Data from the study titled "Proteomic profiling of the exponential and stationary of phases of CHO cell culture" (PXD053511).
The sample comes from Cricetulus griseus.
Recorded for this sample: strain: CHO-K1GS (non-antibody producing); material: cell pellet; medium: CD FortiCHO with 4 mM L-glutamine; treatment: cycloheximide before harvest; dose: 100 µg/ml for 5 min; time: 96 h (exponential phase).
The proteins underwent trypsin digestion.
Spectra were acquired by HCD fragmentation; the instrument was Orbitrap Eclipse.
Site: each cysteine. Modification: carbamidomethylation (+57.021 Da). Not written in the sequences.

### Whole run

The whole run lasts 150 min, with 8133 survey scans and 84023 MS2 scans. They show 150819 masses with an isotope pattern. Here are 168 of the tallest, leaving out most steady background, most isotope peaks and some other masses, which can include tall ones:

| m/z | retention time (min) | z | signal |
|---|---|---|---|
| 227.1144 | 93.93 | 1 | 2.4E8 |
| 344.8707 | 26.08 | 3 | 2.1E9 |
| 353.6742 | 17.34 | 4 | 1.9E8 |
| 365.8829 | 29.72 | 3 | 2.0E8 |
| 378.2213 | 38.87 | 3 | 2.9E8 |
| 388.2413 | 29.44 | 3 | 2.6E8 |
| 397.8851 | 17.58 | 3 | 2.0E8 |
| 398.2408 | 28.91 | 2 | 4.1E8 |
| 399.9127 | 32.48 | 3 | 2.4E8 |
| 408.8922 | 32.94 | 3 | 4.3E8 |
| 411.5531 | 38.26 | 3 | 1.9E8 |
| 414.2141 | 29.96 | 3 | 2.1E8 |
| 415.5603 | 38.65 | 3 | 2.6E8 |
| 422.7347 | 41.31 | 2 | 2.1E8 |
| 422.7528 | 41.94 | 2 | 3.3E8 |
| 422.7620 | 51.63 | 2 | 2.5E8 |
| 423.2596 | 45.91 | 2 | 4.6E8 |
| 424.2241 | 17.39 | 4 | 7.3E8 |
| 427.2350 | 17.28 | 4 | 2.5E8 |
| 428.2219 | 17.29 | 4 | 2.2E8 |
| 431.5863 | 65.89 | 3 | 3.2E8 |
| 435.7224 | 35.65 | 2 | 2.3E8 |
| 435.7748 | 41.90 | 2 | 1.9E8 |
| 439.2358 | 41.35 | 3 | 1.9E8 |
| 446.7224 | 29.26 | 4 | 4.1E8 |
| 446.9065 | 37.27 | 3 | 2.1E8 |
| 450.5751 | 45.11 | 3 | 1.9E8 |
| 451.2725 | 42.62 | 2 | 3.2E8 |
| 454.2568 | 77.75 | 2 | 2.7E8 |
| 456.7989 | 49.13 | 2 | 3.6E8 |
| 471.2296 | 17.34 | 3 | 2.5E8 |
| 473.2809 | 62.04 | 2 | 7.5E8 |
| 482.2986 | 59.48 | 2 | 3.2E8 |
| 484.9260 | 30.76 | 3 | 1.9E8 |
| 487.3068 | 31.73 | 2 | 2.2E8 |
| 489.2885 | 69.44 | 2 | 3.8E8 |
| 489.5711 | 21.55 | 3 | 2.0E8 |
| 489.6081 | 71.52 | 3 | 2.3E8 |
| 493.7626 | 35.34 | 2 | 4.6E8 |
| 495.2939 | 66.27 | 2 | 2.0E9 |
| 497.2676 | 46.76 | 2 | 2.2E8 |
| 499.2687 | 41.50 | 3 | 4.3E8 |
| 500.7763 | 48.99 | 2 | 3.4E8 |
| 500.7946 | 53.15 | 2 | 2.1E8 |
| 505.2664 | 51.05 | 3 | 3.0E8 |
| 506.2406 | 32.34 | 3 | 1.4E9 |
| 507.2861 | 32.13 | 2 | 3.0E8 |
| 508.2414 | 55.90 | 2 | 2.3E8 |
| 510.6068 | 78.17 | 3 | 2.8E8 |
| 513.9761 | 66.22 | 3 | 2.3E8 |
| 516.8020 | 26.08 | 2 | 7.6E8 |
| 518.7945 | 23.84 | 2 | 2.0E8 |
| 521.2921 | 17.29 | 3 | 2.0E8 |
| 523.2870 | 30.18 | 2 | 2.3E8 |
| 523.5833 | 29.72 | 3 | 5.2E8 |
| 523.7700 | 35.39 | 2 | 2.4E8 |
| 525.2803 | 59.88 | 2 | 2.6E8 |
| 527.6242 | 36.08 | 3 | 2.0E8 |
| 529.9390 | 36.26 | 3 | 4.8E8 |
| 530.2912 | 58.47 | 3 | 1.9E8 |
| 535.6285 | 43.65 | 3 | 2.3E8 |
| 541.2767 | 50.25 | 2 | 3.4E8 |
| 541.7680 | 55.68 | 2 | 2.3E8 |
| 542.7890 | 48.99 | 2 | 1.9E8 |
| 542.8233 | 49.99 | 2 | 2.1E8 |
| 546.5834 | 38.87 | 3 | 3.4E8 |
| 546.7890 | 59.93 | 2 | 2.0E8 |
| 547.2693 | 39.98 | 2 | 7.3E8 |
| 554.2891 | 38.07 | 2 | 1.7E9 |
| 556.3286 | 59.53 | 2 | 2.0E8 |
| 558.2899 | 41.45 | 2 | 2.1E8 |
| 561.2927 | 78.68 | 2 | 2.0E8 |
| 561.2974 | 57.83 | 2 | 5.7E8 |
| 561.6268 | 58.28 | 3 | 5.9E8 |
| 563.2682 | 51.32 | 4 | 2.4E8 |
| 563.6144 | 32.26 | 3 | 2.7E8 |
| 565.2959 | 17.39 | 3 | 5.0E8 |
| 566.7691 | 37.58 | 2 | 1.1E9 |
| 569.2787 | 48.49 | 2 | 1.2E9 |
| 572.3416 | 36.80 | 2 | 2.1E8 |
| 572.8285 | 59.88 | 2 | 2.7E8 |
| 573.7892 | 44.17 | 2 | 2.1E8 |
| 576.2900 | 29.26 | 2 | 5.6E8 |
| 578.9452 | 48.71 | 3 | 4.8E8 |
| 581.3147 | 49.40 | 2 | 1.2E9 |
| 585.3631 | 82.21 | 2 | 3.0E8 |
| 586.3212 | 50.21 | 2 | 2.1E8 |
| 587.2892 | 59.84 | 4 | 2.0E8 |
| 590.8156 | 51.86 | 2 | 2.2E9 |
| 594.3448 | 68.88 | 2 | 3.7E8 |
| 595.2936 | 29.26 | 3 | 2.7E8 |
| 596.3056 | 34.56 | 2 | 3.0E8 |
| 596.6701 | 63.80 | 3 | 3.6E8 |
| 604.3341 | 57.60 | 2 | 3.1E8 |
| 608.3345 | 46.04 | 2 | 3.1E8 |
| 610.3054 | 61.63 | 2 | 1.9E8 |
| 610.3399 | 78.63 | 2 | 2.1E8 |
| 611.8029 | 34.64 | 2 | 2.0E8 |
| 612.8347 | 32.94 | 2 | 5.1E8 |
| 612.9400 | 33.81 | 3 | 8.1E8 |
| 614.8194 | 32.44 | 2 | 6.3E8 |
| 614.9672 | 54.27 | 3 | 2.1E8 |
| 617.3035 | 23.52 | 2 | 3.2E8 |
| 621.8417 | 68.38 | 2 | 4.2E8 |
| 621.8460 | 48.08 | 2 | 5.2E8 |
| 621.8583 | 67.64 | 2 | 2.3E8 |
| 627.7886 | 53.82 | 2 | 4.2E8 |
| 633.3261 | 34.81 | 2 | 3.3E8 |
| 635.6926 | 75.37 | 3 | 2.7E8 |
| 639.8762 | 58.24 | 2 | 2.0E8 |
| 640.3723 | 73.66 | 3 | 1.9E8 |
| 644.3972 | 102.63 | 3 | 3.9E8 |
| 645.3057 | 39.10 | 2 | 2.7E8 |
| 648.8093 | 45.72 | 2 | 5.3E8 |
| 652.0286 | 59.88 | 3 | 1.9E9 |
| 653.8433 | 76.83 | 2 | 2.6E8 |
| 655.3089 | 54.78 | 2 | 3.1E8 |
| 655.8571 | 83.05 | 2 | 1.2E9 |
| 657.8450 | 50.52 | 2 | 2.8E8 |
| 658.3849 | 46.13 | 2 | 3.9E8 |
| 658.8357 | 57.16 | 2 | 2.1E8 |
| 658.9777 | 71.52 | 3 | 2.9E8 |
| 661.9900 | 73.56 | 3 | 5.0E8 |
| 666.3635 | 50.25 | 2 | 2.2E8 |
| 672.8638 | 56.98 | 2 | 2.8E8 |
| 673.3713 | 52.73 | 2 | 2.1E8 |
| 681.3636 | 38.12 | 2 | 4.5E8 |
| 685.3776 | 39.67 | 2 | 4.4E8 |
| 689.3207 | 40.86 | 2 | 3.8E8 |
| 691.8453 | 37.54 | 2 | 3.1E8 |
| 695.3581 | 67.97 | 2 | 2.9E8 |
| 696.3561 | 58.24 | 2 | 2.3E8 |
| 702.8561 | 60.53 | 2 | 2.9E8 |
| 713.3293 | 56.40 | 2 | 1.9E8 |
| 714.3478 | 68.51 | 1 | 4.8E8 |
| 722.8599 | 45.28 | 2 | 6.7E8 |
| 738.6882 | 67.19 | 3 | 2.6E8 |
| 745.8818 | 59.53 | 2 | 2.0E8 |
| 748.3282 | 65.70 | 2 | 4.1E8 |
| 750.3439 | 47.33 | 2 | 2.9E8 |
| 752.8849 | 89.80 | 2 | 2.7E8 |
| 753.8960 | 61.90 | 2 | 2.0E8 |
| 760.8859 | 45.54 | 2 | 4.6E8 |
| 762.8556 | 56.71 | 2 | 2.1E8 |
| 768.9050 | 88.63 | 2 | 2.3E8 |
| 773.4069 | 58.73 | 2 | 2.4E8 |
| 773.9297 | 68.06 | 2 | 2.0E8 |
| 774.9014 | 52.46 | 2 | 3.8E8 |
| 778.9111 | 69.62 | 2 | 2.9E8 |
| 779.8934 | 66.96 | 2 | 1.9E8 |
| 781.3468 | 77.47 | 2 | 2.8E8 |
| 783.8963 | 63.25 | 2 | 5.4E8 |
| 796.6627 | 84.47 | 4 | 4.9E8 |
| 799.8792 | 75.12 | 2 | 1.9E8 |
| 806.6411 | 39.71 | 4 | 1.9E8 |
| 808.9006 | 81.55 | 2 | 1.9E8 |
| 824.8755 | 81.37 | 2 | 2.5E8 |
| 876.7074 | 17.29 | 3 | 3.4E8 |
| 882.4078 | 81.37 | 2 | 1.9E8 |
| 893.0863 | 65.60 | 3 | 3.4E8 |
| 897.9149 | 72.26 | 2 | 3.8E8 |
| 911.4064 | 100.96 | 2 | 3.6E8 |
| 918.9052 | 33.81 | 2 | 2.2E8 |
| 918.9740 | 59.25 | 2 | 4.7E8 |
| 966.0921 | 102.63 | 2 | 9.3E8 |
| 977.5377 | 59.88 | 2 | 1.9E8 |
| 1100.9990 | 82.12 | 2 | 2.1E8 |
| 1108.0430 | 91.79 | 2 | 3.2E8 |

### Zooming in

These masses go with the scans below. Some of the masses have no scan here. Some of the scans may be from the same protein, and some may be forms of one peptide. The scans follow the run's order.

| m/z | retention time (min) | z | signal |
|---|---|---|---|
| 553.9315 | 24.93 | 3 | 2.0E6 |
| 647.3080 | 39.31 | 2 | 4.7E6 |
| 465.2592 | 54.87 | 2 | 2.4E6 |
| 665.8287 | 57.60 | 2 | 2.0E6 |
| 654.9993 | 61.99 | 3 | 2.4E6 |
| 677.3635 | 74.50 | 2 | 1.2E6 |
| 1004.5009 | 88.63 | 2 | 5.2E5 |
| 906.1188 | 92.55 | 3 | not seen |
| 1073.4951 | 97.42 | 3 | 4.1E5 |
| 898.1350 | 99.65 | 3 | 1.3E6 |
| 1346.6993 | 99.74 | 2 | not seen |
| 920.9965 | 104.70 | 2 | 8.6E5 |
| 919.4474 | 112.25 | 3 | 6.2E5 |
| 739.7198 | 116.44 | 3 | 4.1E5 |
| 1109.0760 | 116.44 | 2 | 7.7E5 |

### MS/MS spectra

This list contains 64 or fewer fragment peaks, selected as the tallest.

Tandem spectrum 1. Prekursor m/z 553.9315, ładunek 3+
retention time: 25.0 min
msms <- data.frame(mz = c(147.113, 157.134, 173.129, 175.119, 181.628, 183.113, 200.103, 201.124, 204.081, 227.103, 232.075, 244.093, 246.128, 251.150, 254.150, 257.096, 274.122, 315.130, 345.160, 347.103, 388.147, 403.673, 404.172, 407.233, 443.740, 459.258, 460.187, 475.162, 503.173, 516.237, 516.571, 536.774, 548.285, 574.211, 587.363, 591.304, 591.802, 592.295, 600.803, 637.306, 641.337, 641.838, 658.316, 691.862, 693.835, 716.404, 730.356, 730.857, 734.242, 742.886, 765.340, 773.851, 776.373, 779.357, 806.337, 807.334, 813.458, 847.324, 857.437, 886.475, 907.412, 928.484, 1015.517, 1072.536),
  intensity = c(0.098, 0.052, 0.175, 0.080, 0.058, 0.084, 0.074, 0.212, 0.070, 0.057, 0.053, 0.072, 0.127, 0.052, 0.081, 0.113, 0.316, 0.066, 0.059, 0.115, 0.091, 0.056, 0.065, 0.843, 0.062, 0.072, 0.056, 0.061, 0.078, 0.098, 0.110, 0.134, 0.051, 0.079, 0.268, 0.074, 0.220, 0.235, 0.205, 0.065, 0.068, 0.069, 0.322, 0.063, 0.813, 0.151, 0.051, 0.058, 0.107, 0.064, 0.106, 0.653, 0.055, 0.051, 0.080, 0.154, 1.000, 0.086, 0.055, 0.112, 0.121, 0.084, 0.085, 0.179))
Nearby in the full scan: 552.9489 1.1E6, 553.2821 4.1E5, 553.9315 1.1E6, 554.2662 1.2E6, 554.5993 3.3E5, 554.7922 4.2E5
ID: ICADQGSDPEGNLRK (confidence 0.99)
From: General transcription factor III C 1 (Gtf3c1, A0A8C2LGB1)
Annotation: {"147.11": "y1", "204.08": "int(CA-CO)", "227.10": "int(PE)", "232.08": "int(CA)", "244.09": "int(DQ)", "246.13": "a2", "274.12": "b2", "315.13": "int(ADQ)", "345.16": "b3", "347.10": "int(CAD)", "388.15": "int(DQGS)", "407.23": "y7++", "460.19": "b4", "475.16": "int(CADQ)", "516.24": "y14+++", "516.57": "y14+++ iso1", "536.77": "y10++", "587.36": "y5", "591.80": "y11-H2O++", "592.30": "y11-NH3++", "600.80": "y11++", "658.32": "y12++", "693.84": "y13++", "716.40": "y6", "765.34": "y14-NH3++", "773.85": "y14++", "813.46": "y7", "847.32": "b8", "928.48": "y8", "1015.52": "y9", "1072.54": "y10"}

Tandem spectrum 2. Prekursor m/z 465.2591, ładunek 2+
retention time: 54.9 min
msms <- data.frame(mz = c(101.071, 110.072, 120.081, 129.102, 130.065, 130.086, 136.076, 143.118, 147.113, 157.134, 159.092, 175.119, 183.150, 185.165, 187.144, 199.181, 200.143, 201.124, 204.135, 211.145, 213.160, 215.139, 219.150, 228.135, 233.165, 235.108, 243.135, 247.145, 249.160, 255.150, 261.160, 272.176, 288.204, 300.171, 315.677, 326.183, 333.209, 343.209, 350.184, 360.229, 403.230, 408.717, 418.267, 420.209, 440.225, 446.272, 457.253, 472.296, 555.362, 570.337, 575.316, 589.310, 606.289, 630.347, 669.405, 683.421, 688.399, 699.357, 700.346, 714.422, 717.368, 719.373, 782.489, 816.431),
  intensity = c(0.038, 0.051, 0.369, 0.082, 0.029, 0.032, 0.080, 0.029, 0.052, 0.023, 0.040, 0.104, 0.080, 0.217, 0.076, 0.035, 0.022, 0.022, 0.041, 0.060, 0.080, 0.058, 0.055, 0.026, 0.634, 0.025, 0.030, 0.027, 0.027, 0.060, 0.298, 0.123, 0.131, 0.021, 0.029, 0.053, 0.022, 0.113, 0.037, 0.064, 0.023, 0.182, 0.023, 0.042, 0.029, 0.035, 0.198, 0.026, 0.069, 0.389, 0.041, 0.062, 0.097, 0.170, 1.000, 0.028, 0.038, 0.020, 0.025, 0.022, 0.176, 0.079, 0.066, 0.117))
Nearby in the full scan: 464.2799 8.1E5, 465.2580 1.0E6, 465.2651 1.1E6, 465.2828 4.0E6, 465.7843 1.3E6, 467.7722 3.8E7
ID: LPLWSEGK (confidence 0.90)
From: General transcription factor III C 1 (Gtf3c1, A0A8C2LGB1)
Annotation: {"129.10": "y1-H2O", "130.09": "y1-NH3", "147.11": "y1", "159.09": "Imm-W", "183.15": "a2", "204.14": "y2", "211.15": "b2", "408.72": "y7++", "420.21": "y4", "606.29": "y5", "719.37": "y6", "816.43": "y7"}
Probably co-isolated: FIVLNPAR, 2+, precursor 465.28. Ions: y1 175.12, b2 261.16, y3 343.21, b3 360.23, y4 457.25, y5 570.34, y6 669.41, y7 782.49

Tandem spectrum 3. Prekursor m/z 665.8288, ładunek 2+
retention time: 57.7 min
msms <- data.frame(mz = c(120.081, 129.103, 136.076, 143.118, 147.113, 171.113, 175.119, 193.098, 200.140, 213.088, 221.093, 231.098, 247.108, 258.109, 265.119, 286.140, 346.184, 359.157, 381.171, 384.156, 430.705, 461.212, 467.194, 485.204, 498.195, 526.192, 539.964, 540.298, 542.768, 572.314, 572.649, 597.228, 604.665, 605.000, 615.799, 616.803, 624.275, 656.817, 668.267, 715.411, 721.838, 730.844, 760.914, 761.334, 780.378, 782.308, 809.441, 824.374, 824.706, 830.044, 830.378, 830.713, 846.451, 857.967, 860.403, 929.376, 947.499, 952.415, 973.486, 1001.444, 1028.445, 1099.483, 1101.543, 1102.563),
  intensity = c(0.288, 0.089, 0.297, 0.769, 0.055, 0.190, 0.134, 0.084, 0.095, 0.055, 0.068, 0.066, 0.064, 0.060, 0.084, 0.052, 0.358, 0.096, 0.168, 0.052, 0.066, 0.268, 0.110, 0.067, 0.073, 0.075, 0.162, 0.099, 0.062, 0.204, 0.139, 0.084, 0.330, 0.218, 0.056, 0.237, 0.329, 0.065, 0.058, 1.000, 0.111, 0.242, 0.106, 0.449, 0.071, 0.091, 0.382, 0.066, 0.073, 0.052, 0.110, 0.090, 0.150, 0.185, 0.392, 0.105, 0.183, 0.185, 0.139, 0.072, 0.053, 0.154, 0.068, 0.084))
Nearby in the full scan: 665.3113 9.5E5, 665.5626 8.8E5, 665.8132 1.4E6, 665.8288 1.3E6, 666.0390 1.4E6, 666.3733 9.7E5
ID: GYYTMPGVVSTR (confidence 0.90)
From: General transcription factor III C 1 (Gtf3c1, A0A8C2LGB1)
Annotation: {"136.08": "Imm-Y", "175.12": "y1", "193.10": "a2", "221.09": "b2", "384.16": "b3", "467.19": "b4-H2O", "485.20": "b4", "656.82": "p-H2O++", "715.41": "y7", "846.45": "y8", "947.50": "y9"}

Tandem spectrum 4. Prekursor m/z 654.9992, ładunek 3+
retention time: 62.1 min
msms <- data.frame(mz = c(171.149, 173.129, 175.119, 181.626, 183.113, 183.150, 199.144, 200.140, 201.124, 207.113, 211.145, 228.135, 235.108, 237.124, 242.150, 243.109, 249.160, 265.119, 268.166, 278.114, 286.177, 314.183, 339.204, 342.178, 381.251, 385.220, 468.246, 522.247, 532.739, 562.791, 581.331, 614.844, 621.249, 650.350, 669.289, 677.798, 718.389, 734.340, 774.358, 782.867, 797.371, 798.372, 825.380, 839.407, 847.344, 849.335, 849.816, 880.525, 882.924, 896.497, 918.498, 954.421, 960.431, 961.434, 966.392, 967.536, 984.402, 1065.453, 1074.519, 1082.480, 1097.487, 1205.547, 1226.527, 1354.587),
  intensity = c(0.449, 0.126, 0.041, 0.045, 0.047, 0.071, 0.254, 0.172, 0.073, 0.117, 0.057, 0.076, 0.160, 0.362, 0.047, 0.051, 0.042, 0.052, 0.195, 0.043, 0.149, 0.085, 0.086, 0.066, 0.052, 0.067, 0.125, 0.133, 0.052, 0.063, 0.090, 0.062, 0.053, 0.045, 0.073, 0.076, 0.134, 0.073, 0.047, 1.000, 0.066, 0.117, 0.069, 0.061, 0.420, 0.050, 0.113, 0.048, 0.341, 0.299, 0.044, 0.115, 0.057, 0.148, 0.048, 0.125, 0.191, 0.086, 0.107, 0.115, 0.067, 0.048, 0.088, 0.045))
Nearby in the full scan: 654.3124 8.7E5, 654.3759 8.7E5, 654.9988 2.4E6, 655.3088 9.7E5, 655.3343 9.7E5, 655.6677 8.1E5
ID: VVSLPLQEIHPECGPCK (confidence 0.99)
From: General transcription factor III C 1 (Gtf3c1, A0A8C2LGB1)
Annotation: {"171.15": "a2", "173.13": "int(SL-CO)", "183.11": "int(SL-H2O)", "183.15": "int(LP-CO)", "199.14": "b2", "201.12": "int(SL)", "211.15": "int(LP)", "242.15": "int(LQ)", "268.17": "b3-H2O", "286.18": "b3", "339.20": "int(PLQ)", "381.25": "b4-H2O", "468.25": "int(PLQE)", "581.33": "int(PLQEI)", "621.25": "y5", "669.29": "y11-NH3++", "677.80": "y11++", "718.39": "int(PLQEIH)", "734.34": "y12++", "774.36": "y13-NH3++", "782.87": "y13++", "839.41": "y14++", "847.34": "y7", "882.92": "y15++", "966.39": "y8-H2O", "984.40": "y8", "1097.49": "y9", "1226.53": "y10", "1354.59": "y11"}

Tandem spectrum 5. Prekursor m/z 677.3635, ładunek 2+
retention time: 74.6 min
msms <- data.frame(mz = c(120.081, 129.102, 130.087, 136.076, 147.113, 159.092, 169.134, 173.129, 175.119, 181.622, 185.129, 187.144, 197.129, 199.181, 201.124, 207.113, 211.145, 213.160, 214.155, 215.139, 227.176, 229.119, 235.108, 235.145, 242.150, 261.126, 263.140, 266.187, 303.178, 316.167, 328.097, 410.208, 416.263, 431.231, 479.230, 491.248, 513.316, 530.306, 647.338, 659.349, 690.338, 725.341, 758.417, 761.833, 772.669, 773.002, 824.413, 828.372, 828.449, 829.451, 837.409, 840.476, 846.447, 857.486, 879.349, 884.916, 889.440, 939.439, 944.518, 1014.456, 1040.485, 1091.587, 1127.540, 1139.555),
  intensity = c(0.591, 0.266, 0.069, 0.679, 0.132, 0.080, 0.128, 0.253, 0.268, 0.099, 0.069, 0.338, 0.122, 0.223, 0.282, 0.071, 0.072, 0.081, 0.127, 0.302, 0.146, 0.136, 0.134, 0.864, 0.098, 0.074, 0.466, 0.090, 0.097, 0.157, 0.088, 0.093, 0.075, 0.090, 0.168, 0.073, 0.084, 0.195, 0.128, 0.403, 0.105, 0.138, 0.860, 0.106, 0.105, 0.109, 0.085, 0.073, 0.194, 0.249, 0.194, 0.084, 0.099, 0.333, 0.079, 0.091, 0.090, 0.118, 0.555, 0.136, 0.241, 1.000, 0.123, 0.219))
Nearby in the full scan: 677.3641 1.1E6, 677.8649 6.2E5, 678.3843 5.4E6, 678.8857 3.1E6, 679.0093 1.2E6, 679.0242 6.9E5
ID: YVFSVVENLQR (confidence 0.99)
From: General transcription factor III C 1 (Gtf3c1, A0A8C2LGB1)
Annotation: {"120.08": "Imm-F", "136.08": "Imm-Y", "175.12": "y1", "201.12": "int(VE-CO)", "207.11": "int(FS-CO)", "214.16": "int(LQ-CO)", "229.12": "int(VE)", "235.11": "int(FS)", "235.15": "a2", "242.15": "int(LQ)", "263.14": "b2", "303.18": "y2", "410.21": "b3", "416.26": "y3", "479.23": "b4-H2O", "530.31": "y4", "659.35": "y5", "758.42": "y6", "824.41": "b7", "857.49": "y7", "944.52": "y8", "1091.59": "y9"}
Probably co-isolated: TIVTDVFQGSMR, 2+, precursor 677.35. Ions: b2 215.14, y6 725.34, y8 939.44, y9 1040.49, y10 1139.56

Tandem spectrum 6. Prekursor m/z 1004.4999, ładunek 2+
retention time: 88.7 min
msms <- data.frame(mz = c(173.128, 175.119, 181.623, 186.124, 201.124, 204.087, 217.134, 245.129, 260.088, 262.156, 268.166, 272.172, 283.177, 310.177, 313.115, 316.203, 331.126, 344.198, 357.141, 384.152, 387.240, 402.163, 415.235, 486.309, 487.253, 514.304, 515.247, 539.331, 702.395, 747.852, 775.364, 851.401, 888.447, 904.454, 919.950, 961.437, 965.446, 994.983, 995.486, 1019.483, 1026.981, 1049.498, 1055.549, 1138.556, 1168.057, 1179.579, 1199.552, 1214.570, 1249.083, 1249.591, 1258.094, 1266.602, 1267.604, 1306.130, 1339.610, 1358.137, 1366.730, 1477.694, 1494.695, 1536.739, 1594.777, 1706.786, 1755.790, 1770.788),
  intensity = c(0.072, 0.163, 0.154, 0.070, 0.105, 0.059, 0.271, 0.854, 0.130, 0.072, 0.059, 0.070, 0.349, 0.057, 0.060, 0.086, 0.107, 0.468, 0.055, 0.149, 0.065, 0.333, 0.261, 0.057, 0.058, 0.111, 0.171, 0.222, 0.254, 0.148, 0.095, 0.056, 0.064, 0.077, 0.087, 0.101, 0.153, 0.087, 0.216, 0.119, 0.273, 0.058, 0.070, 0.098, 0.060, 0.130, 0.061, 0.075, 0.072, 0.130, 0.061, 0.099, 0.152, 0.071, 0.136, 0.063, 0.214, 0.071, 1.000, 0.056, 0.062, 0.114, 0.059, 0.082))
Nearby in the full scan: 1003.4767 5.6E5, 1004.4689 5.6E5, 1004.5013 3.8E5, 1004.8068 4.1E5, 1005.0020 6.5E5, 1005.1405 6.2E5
ID: AVPFVPMSYQLSQSYYK (confidence 0.99)
From: General transcription factor III C 1 (Gtf3c1, A0A8C2LGB1)
Annotation: {"268.17": "b3", "310.18": "y2", "344.20": "int(VPF)", "387.24": "a4", "415.24": "b4", "486.31": "a5", "514.30": "b5", "747.85": "y12++", "775.36": "y6", "888.45": "y7", "995.49": "p-H2O++", "1179.58": "y9", "1266.60": "y10", "1494.70": "y12"}
Probably co-isolated: SGDAAIVDM(ox)VPGKPMCVESFSDYPPLGR, 3+, precursor 1004.47. Ions: y1 175.12, b3 260.09, b4 331.13, b5 402.16, b6 515.25, y5 539.33, y6 702.40, y8 904.45, y10 1138.56, y11 1267.60

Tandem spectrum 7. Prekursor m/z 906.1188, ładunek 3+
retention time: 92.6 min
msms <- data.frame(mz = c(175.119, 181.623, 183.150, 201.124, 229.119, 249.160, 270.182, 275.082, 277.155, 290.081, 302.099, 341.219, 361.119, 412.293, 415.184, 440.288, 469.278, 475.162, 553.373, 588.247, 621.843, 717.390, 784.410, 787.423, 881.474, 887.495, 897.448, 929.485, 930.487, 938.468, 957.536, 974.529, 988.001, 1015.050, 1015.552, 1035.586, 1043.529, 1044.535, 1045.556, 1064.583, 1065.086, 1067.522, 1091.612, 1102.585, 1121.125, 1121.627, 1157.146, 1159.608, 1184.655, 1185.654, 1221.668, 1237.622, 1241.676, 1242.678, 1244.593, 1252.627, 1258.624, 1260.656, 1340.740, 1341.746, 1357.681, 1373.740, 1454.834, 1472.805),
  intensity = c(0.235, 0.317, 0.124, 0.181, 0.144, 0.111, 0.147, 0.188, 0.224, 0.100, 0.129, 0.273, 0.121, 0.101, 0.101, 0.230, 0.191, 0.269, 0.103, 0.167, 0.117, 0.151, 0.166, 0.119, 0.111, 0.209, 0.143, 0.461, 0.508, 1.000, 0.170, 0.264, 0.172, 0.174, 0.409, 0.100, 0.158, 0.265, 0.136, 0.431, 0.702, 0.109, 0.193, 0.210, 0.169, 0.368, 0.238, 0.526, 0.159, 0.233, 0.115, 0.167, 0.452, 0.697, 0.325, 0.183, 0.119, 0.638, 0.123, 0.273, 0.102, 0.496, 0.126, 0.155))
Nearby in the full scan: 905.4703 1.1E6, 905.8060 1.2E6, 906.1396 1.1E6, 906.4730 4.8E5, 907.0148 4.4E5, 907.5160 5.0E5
ID: EVVDEGLVPGDGLGAAGLDSSFYAHLK (confidence 0.60)
From: General transcription factor III C 1 (Gtf3c1, A0A8C2LGB1), if the peptide is right
Annotation: {"201.12": "a2", "229.12": "b2", "938.47": "b9", "988.00": "y20++", "1044.54": "y21++", "1067.52": "y9", "1237.62": "y11"}
Probably co-isolated: GLVAVITGGASGLGLATAER, 2+, precursor 907.02. Ions: y1 175.12, b3 270.18, b4 341.22, b5 440.29, b6 553.37, y7 717.39, y9 887.50, y10 974.53, y12 1102.59, y13 1159.61, y14 1260.66, y15 1373.74, y16 1472.81

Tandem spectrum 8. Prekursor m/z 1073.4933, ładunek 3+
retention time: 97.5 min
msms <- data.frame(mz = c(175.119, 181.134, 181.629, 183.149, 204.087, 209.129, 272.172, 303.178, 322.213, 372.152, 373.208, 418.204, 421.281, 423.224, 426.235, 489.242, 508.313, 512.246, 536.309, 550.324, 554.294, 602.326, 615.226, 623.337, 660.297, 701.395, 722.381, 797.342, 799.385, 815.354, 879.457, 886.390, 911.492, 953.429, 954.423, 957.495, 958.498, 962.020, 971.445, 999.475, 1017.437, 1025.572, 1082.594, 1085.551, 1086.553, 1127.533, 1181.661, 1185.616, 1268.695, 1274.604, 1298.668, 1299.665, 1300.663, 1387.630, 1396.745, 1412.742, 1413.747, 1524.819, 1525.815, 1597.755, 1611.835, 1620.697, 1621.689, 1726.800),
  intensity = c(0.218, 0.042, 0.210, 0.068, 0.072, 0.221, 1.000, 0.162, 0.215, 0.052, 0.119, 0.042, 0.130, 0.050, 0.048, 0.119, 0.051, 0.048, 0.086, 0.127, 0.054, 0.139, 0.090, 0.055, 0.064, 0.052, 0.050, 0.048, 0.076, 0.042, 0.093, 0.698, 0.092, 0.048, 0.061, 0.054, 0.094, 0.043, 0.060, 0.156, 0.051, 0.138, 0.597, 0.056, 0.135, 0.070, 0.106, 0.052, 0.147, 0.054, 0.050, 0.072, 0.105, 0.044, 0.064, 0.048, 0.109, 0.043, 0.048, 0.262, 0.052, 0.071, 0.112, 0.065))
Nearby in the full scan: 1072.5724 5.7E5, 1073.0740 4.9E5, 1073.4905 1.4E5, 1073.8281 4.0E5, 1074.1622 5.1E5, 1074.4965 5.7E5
ID: QENQESVGVSGLEQLGCEFQLPEGSEDPR (confidence 0.90)
From: General transcription factor III C 1 (Gtf3c1, A0A8C2LGB1)
Annotation: {"175.12": "y1", "272.17": "y2", "372.15": "b3", "615.23": "int(PEGSED)", "660.30": "y6", "797.34": "b7-H2O", "815.35": "b7", "886.39": "y8", "953.43": "b9-H2O", "954.42": "b9-NH3", "971.45": "b9", "999.48": "y9", "1127.53": "y10", "1274.60": "y11", "1620.70": "y14", "1621.69": "y14 iso1"}

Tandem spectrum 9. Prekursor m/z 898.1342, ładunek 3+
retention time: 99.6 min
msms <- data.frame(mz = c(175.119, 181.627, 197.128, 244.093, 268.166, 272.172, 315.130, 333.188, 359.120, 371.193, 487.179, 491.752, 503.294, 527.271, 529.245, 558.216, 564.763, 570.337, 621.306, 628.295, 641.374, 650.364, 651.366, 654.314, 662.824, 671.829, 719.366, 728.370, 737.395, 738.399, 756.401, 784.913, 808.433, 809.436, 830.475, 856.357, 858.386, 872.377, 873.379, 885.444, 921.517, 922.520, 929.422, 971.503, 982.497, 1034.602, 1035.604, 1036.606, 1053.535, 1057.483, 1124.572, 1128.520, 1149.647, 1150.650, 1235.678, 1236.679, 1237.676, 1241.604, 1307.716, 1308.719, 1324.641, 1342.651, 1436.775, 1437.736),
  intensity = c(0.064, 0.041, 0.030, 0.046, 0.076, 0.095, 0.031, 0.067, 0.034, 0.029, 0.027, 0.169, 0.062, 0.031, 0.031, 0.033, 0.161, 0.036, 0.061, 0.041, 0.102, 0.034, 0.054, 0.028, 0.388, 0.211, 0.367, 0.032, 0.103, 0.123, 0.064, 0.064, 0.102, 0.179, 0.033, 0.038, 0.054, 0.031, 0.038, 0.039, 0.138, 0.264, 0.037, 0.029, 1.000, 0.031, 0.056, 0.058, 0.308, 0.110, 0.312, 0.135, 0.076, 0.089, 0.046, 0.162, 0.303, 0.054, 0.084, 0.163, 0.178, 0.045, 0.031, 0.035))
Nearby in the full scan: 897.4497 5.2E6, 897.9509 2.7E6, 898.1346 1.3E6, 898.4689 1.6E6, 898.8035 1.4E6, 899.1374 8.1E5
ID: LGAEEQTEAQALTLLAAPEDAGAGIPR (confidence 0.99)
From: General transcription factor III C 1 (Gtf3c1, A0A8C2LGB1)
Annotation: {"175.12": "y1", "268.17": "int(GIP)", "272.17": "y2", "315.13": "int(DAGA)", "371.19": "b4", "491.75": "y10++", "527.27": "y11++", "570.34": "y6", "628.30": "b6", "641.37": "y7", "756.40": "y8", "858.39": "b8", "885.44": "y9", "929.42": "b9", "982.50": "y10", "1053.54": "y11", "1057.48": "b10", "1124.57": "y12", "1128.52": "b11", "1241.60": "b12", "1324.64": "b13-H2O", "1342.65": "b13", "1437.74": "b14-H2O"}
Probably co-isolated: GDADQASNILASFGLSAR, 2+, precursor 896.95. Ions: b3 244.09, y3 333.19, b4 359.12, b5 487.18, y5 503.29, b6 558.22, y6 650.36, y7 737.40, y8 808.43, b9 872.38, y9 921.52, y10 1034.60, y12 1235.68

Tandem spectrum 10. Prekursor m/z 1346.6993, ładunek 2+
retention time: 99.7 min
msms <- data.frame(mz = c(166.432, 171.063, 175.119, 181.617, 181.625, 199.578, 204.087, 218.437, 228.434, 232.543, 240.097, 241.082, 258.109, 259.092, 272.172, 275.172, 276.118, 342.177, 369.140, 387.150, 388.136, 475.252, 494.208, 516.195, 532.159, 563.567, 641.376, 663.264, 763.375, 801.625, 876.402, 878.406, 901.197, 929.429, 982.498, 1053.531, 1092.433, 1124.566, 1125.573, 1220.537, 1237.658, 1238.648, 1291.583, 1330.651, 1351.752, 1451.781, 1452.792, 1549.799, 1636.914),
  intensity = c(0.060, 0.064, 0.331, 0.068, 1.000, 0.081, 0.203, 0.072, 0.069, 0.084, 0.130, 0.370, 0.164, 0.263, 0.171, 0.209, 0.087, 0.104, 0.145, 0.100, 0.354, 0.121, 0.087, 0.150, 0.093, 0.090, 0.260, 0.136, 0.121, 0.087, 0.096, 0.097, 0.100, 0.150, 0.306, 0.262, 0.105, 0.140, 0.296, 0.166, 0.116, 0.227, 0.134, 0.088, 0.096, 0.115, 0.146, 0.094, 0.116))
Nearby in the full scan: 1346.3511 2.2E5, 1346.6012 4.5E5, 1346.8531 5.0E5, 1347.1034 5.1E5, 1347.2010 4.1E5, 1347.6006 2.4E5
The same neutral mass as scan 9, at another charge and at about the same time. The peaks in common include that scan's b9, y1, y2, y7, y10, y11 and y12.
ID: LGAEEQTEAQALTLLAAPEDAGAGIPR (confidence 0.90)
From: General transcription factor III C 1 (Gtf3c1, A0A8C2LGB1)
Annotation: {"175.12": "y1", "240.10": "int(GAE-H2O)", "258.11": "int(GAE)", "272.17": "y2", "369.14": "int(EEQ-H2O)", "387.15": "int(EEQ)", "641.38": "y7", "929.43": "b9", "982.50": "y10", "1053.53": "y11", "1124.57": "y12", "1237.66": "y13", "1451.78": "y15", "1452.79": "y15 iso1"}

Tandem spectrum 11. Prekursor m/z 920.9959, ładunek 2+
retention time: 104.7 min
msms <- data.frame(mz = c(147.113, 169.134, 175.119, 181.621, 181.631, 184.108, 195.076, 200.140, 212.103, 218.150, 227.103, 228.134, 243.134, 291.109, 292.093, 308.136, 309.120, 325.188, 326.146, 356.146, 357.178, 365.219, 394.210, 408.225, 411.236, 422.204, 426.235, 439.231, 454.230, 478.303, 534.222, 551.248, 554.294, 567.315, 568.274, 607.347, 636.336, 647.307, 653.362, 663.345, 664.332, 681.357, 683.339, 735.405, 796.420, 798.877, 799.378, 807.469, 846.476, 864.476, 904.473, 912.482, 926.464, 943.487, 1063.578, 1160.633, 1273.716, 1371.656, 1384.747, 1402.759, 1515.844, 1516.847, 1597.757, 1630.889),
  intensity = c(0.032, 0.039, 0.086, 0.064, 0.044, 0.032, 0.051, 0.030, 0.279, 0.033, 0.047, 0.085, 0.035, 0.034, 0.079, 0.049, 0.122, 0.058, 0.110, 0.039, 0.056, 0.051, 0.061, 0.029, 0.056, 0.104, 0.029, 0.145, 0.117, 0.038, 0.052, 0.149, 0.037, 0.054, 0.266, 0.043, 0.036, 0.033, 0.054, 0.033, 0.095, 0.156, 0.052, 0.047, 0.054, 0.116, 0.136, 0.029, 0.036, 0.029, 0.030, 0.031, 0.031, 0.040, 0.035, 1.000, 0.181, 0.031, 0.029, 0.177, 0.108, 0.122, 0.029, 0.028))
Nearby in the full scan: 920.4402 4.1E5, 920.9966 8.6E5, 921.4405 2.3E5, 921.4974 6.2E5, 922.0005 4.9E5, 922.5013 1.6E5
ID: NPNLEIPNTLQELFAK (confidence 0.99)
From: General transcription factor III C 1 (Gtf3c1, A0A8C2LGB1)
Annotation: {"147.11": "y1", "184.11": "a2", "195.08": "b2-NH3", "200.14": "y2-H2O", "212.10": "b2", "218.15": "y2", "228.13": "int(NL)", "243.13": "int(LE)", "308.14": "b3-H2O", "309.12": "b3-NH3", "325.19": "int(PNL)", "326.15": "b3", "357.18": "int(NLE)", "365.22": "y3", "411.24": "a4", "422.20": "b4-NH3", "426.24": "int(IPNT)", "439.23": "b4", "454.23": "int(PNLE)", "478.30": "y4", "551.25": "b5-NH3", "554.29": "int(PNTLQ)", "567.32": "int(PNLEI)", "568.27": "b5", "607.35": "y5", "653.36": "a6", "663.35": "b6-H2O", "664.33": "b6-NH3", "681.36": "b6", "683.34": "int(PNTLQE)", "735.41": "y6", "912.48": "p-NH3++", "1063.58": "y9", "1160.63": "y10", "1273.72": "y11", "1384.75": "y12-H2O", "1402.76": "y12", "1515.84": "y13", "1516.85": "y13 iso1"}

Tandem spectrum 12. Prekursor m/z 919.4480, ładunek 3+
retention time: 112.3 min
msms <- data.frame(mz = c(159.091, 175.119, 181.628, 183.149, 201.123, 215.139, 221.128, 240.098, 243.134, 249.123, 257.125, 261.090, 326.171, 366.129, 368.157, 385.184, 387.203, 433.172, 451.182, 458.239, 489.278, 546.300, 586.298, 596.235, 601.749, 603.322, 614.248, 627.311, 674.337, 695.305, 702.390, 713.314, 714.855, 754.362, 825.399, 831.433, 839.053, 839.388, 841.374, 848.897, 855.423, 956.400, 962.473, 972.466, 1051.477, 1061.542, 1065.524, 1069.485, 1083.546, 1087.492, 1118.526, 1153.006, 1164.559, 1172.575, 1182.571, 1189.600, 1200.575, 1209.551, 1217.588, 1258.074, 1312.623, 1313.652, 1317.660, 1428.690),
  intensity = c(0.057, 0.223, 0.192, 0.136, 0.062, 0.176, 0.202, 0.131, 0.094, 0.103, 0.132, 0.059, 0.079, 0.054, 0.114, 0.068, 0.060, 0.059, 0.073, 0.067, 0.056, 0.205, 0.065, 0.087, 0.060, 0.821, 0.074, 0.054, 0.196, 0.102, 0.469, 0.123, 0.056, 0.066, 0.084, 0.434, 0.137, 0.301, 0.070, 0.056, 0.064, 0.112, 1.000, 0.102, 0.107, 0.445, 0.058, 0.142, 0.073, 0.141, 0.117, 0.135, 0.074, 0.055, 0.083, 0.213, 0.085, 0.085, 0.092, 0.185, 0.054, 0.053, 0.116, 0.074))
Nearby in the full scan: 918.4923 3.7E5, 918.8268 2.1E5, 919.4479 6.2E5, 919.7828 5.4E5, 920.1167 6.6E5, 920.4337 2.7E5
ID: TFSDYVQDLLEQQQVMEVGGNTVR (confidence 0.99)
From: General transcription factor III C 1 (Gtf3c1, A0A8C2LGB1)
Annotation: {"175.12": "y1", "215.14": "int(LE-CO)", "221.13": "a2", "243.13": "int(LE)", "249.12": "b2", "257.13": "int(QQ)", "261.09": "int(ME)", "366.13": "int(SDY)", "385.18": "int(QQQ)", "433.17": "b4-H2O", "451.18": "b4", "489.28": "y4", "546.30": "y5", "586.30": "y6-NH3", "596.24": "b5-H2O", "603.32": "y6", "614.25": "b5", "695.31": "b6-H2O", "702.39": "y7", "713.31": "b6", "714.86": "y13-NH3++", "831.43": "y8", "841.37": "b7", "956.40": "b8", "962.47": "y9", "1051.48": "b9-H2O", "1061.54": "y10", "1069.49": "b9", "1164.56": "b10-H2O", "1172.58": "y11-NH3", "1182.57": "b10", "1189.60": "y11", "1317.66": "y12", "1428.69": "y13-NH3"}
Probably co-isolated: SIWAFGPDATGPNILVDDTLPSEVDK, 3+, precursor 919.79. Ions: b2 201.12, b3 387.20, b4 458.24, y6 674.34, y10 1118.53, b12 1200.58, y11 1217.59

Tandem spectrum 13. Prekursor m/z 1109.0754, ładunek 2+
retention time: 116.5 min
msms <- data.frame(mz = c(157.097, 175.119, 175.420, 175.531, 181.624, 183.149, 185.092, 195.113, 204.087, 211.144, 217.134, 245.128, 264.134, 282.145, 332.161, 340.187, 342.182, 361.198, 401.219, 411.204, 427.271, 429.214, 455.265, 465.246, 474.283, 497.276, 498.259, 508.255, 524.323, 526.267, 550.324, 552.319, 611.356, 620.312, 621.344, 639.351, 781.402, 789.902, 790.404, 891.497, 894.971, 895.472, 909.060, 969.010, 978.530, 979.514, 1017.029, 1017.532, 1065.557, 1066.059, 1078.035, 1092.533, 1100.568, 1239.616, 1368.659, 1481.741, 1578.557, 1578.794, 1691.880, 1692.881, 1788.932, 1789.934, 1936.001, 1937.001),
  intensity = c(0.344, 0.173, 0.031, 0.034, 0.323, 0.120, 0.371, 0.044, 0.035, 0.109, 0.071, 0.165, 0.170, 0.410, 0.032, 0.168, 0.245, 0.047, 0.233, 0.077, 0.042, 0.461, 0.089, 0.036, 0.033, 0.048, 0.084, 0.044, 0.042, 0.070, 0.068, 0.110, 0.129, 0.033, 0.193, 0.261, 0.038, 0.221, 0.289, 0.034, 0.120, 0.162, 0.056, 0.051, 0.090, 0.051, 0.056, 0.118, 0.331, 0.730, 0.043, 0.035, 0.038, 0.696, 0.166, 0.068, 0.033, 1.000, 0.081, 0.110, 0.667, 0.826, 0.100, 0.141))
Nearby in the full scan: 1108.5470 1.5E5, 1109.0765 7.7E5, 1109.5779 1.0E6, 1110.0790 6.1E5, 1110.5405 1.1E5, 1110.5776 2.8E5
ID: SPPFPLPLEPYTQEFLWR (confidence 0.99)
From: General transcription factor III C 1 (Gtf3c1, A0A8C2LGB1)
Annotation: {"157.10": "a2", "175.12": "y1", "183.15": "int(PL-CO)", "185.09": "b2", "195.11": "int(PP)", "211.14": "int(PL)", "217.13": "int(PF-CO)", "245.13": "int(PF)", "264.13": "b3-H2O", "282.15": "b3", "340.19": "int(PLE)", "342.18": "int(PPF)", "361.20": "y2", "401.22": "a4", "411.20": "b4-H2O", "429.21": "b4", "455.27": "int(PFPL)", "474.28": "y3", "508.26": "b5-H2O", "526.27": "b5", "550.32": "int(PLPLE)", "552.32": "int(PPFPL)", "611.36": "a6", "620.31": "y9++", "639.35": "b6", "789.90": "y12++", "790.40": "y12++ iso1", "894.97": "y14++", "895.47": "y14++ iso1", "978.53": "b9", "1017.03": "y16++", "1017.53": "y16++ iso1", "1065.56": "y17++", "1066.06": "y17++ iso1", "1100.57": "p-NH3++", "1239.62": "y9", "1368.66": "y10", "1481.74": "y11", "1578.79": "y12", "1691.88": "y13", "1692.88": "y13 iso1", "1788.93": "y14", "1789.93": "y14 iso1", "1936.00": "y15", "1937.00": "y15 iso1"}

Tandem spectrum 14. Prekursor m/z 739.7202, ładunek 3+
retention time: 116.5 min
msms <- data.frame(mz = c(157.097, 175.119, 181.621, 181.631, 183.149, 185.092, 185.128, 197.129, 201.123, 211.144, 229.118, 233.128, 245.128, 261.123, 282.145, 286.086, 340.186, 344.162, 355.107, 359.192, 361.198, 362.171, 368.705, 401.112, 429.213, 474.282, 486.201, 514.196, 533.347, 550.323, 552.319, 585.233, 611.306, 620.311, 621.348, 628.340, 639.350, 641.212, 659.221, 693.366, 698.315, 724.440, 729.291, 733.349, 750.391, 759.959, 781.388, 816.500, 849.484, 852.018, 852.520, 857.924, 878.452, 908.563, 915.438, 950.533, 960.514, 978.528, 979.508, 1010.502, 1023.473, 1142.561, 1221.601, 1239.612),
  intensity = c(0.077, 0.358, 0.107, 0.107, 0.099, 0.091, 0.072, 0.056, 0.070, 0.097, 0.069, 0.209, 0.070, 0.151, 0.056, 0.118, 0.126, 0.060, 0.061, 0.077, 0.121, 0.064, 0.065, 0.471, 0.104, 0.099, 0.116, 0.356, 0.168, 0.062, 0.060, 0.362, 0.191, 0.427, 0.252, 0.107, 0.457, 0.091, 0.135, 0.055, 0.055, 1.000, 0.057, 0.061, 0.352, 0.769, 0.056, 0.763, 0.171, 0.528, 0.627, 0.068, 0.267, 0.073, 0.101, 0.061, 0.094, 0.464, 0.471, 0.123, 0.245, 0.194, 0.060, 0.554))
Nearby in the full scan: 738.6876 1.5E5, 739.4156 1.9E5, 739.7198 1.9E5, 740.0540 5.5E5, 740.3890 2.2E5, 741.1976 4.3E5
Same neutral mass as scan 13, in a different charge state and at about the same time. Recurring here: scan 13's b4, b6, b9, y1, y2, y3, y9 and y9++.
ID: SPPFPLPLEPYTQEFLWR (confidence 0.99)
From: General transcription factor III C 1 (Gtf3c1, A0A8C2LGB1)
Annotation: {"157.10": "a2", "175.12": "y1", "185.09": "b2", "282.15": "b3", "340.19": "int(PLE)", "344.16": "int(PYT-H2O)", "361.20": "y2", "362.17": "int(PYT)", "429.21": "b4", "474.28": "y3", "550.32": "int(PLPLE)", "552.32": "int(PPFPL)", "611.31": "y9-H2O++", "620.31": "y9++", "621.35": "y4", "639.35": "b6", "750.39": "y5", "781.39": "y12-NH3++", "849.48": "b8", "878.45": "y6", "950.53": "a9", "960.51": "b9-H2O", "978.53": "b9", "1142.56": "y8", "1221.60": "y9-H2O", "1239.61": "y9"}

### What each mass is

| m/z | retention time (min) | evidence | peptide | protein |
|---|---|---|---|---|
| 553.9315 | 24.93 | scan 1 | ICADQGSDPEGNLRK | Gtf3c1 |
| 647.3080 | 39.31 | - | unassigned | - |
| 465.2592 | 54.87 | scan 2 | LPLWSEGK | Gtf3c1 |
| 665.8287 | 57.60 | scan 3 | GYYTMPGVVSTR | Gtf3c1 |
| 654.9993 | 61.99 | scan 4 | VVSLPLQEIHPECGPCK | Gtf3c1 |
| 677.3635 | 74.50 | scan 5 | YVFSVVENLQR | Gtf3c1 |
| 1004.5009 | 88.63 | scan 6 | AVPFVPMSYQLSQSYYK | Gtf3c1 |
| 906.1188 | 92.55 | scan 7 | EVVDEGLVPGDGLGAAGLDSSFYAHLK (uncertain) | Gtf3c1, if the peptide is right |
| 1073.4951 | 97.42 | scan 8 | QENQESVGVSGLEQLGCEFQLPEGSEDPR | Gtf3c1 |
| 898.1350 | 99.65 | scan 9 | LGAEEQTEAQALTLLAAPEDAGAGIPR | Gtf3c1 |
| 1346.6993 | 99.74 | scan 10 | LGAEEQTEAQALTLLAAPEDAGAGIPR | Gtf3c1 |
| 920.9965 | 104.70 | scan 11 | NPNLEIPNTLQELFAK | Gtf3c1 |
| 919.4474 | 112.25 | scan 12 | TFSDYVQDLLEQQQVMEVGGNTVR | Gtf3c1 |
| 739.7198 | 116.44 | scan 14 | SPPFPLPLEPYTQEFLWR | Gtf3c1 |
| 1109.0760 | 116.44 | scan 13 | SPPFPLPLEPYTQEFLWR | Gtf3c1 |

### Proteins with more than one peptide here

- Scans 1, 2, 3, 4, 5, 6, 8, 9, 10, 11, 12, 13 and 14: 11 peptides of General transcription factor III C 1 (Gtf3c1, A0A8C2LGB1). These scans cover residues 32-49, 305-321, 958-968, 1058-1072, 1170-1177, 1379-1394, 1488-1504, 1644-1655, 1777-1800 and 1898-1953 of its 2106 residues. Scan 7 may belong here too.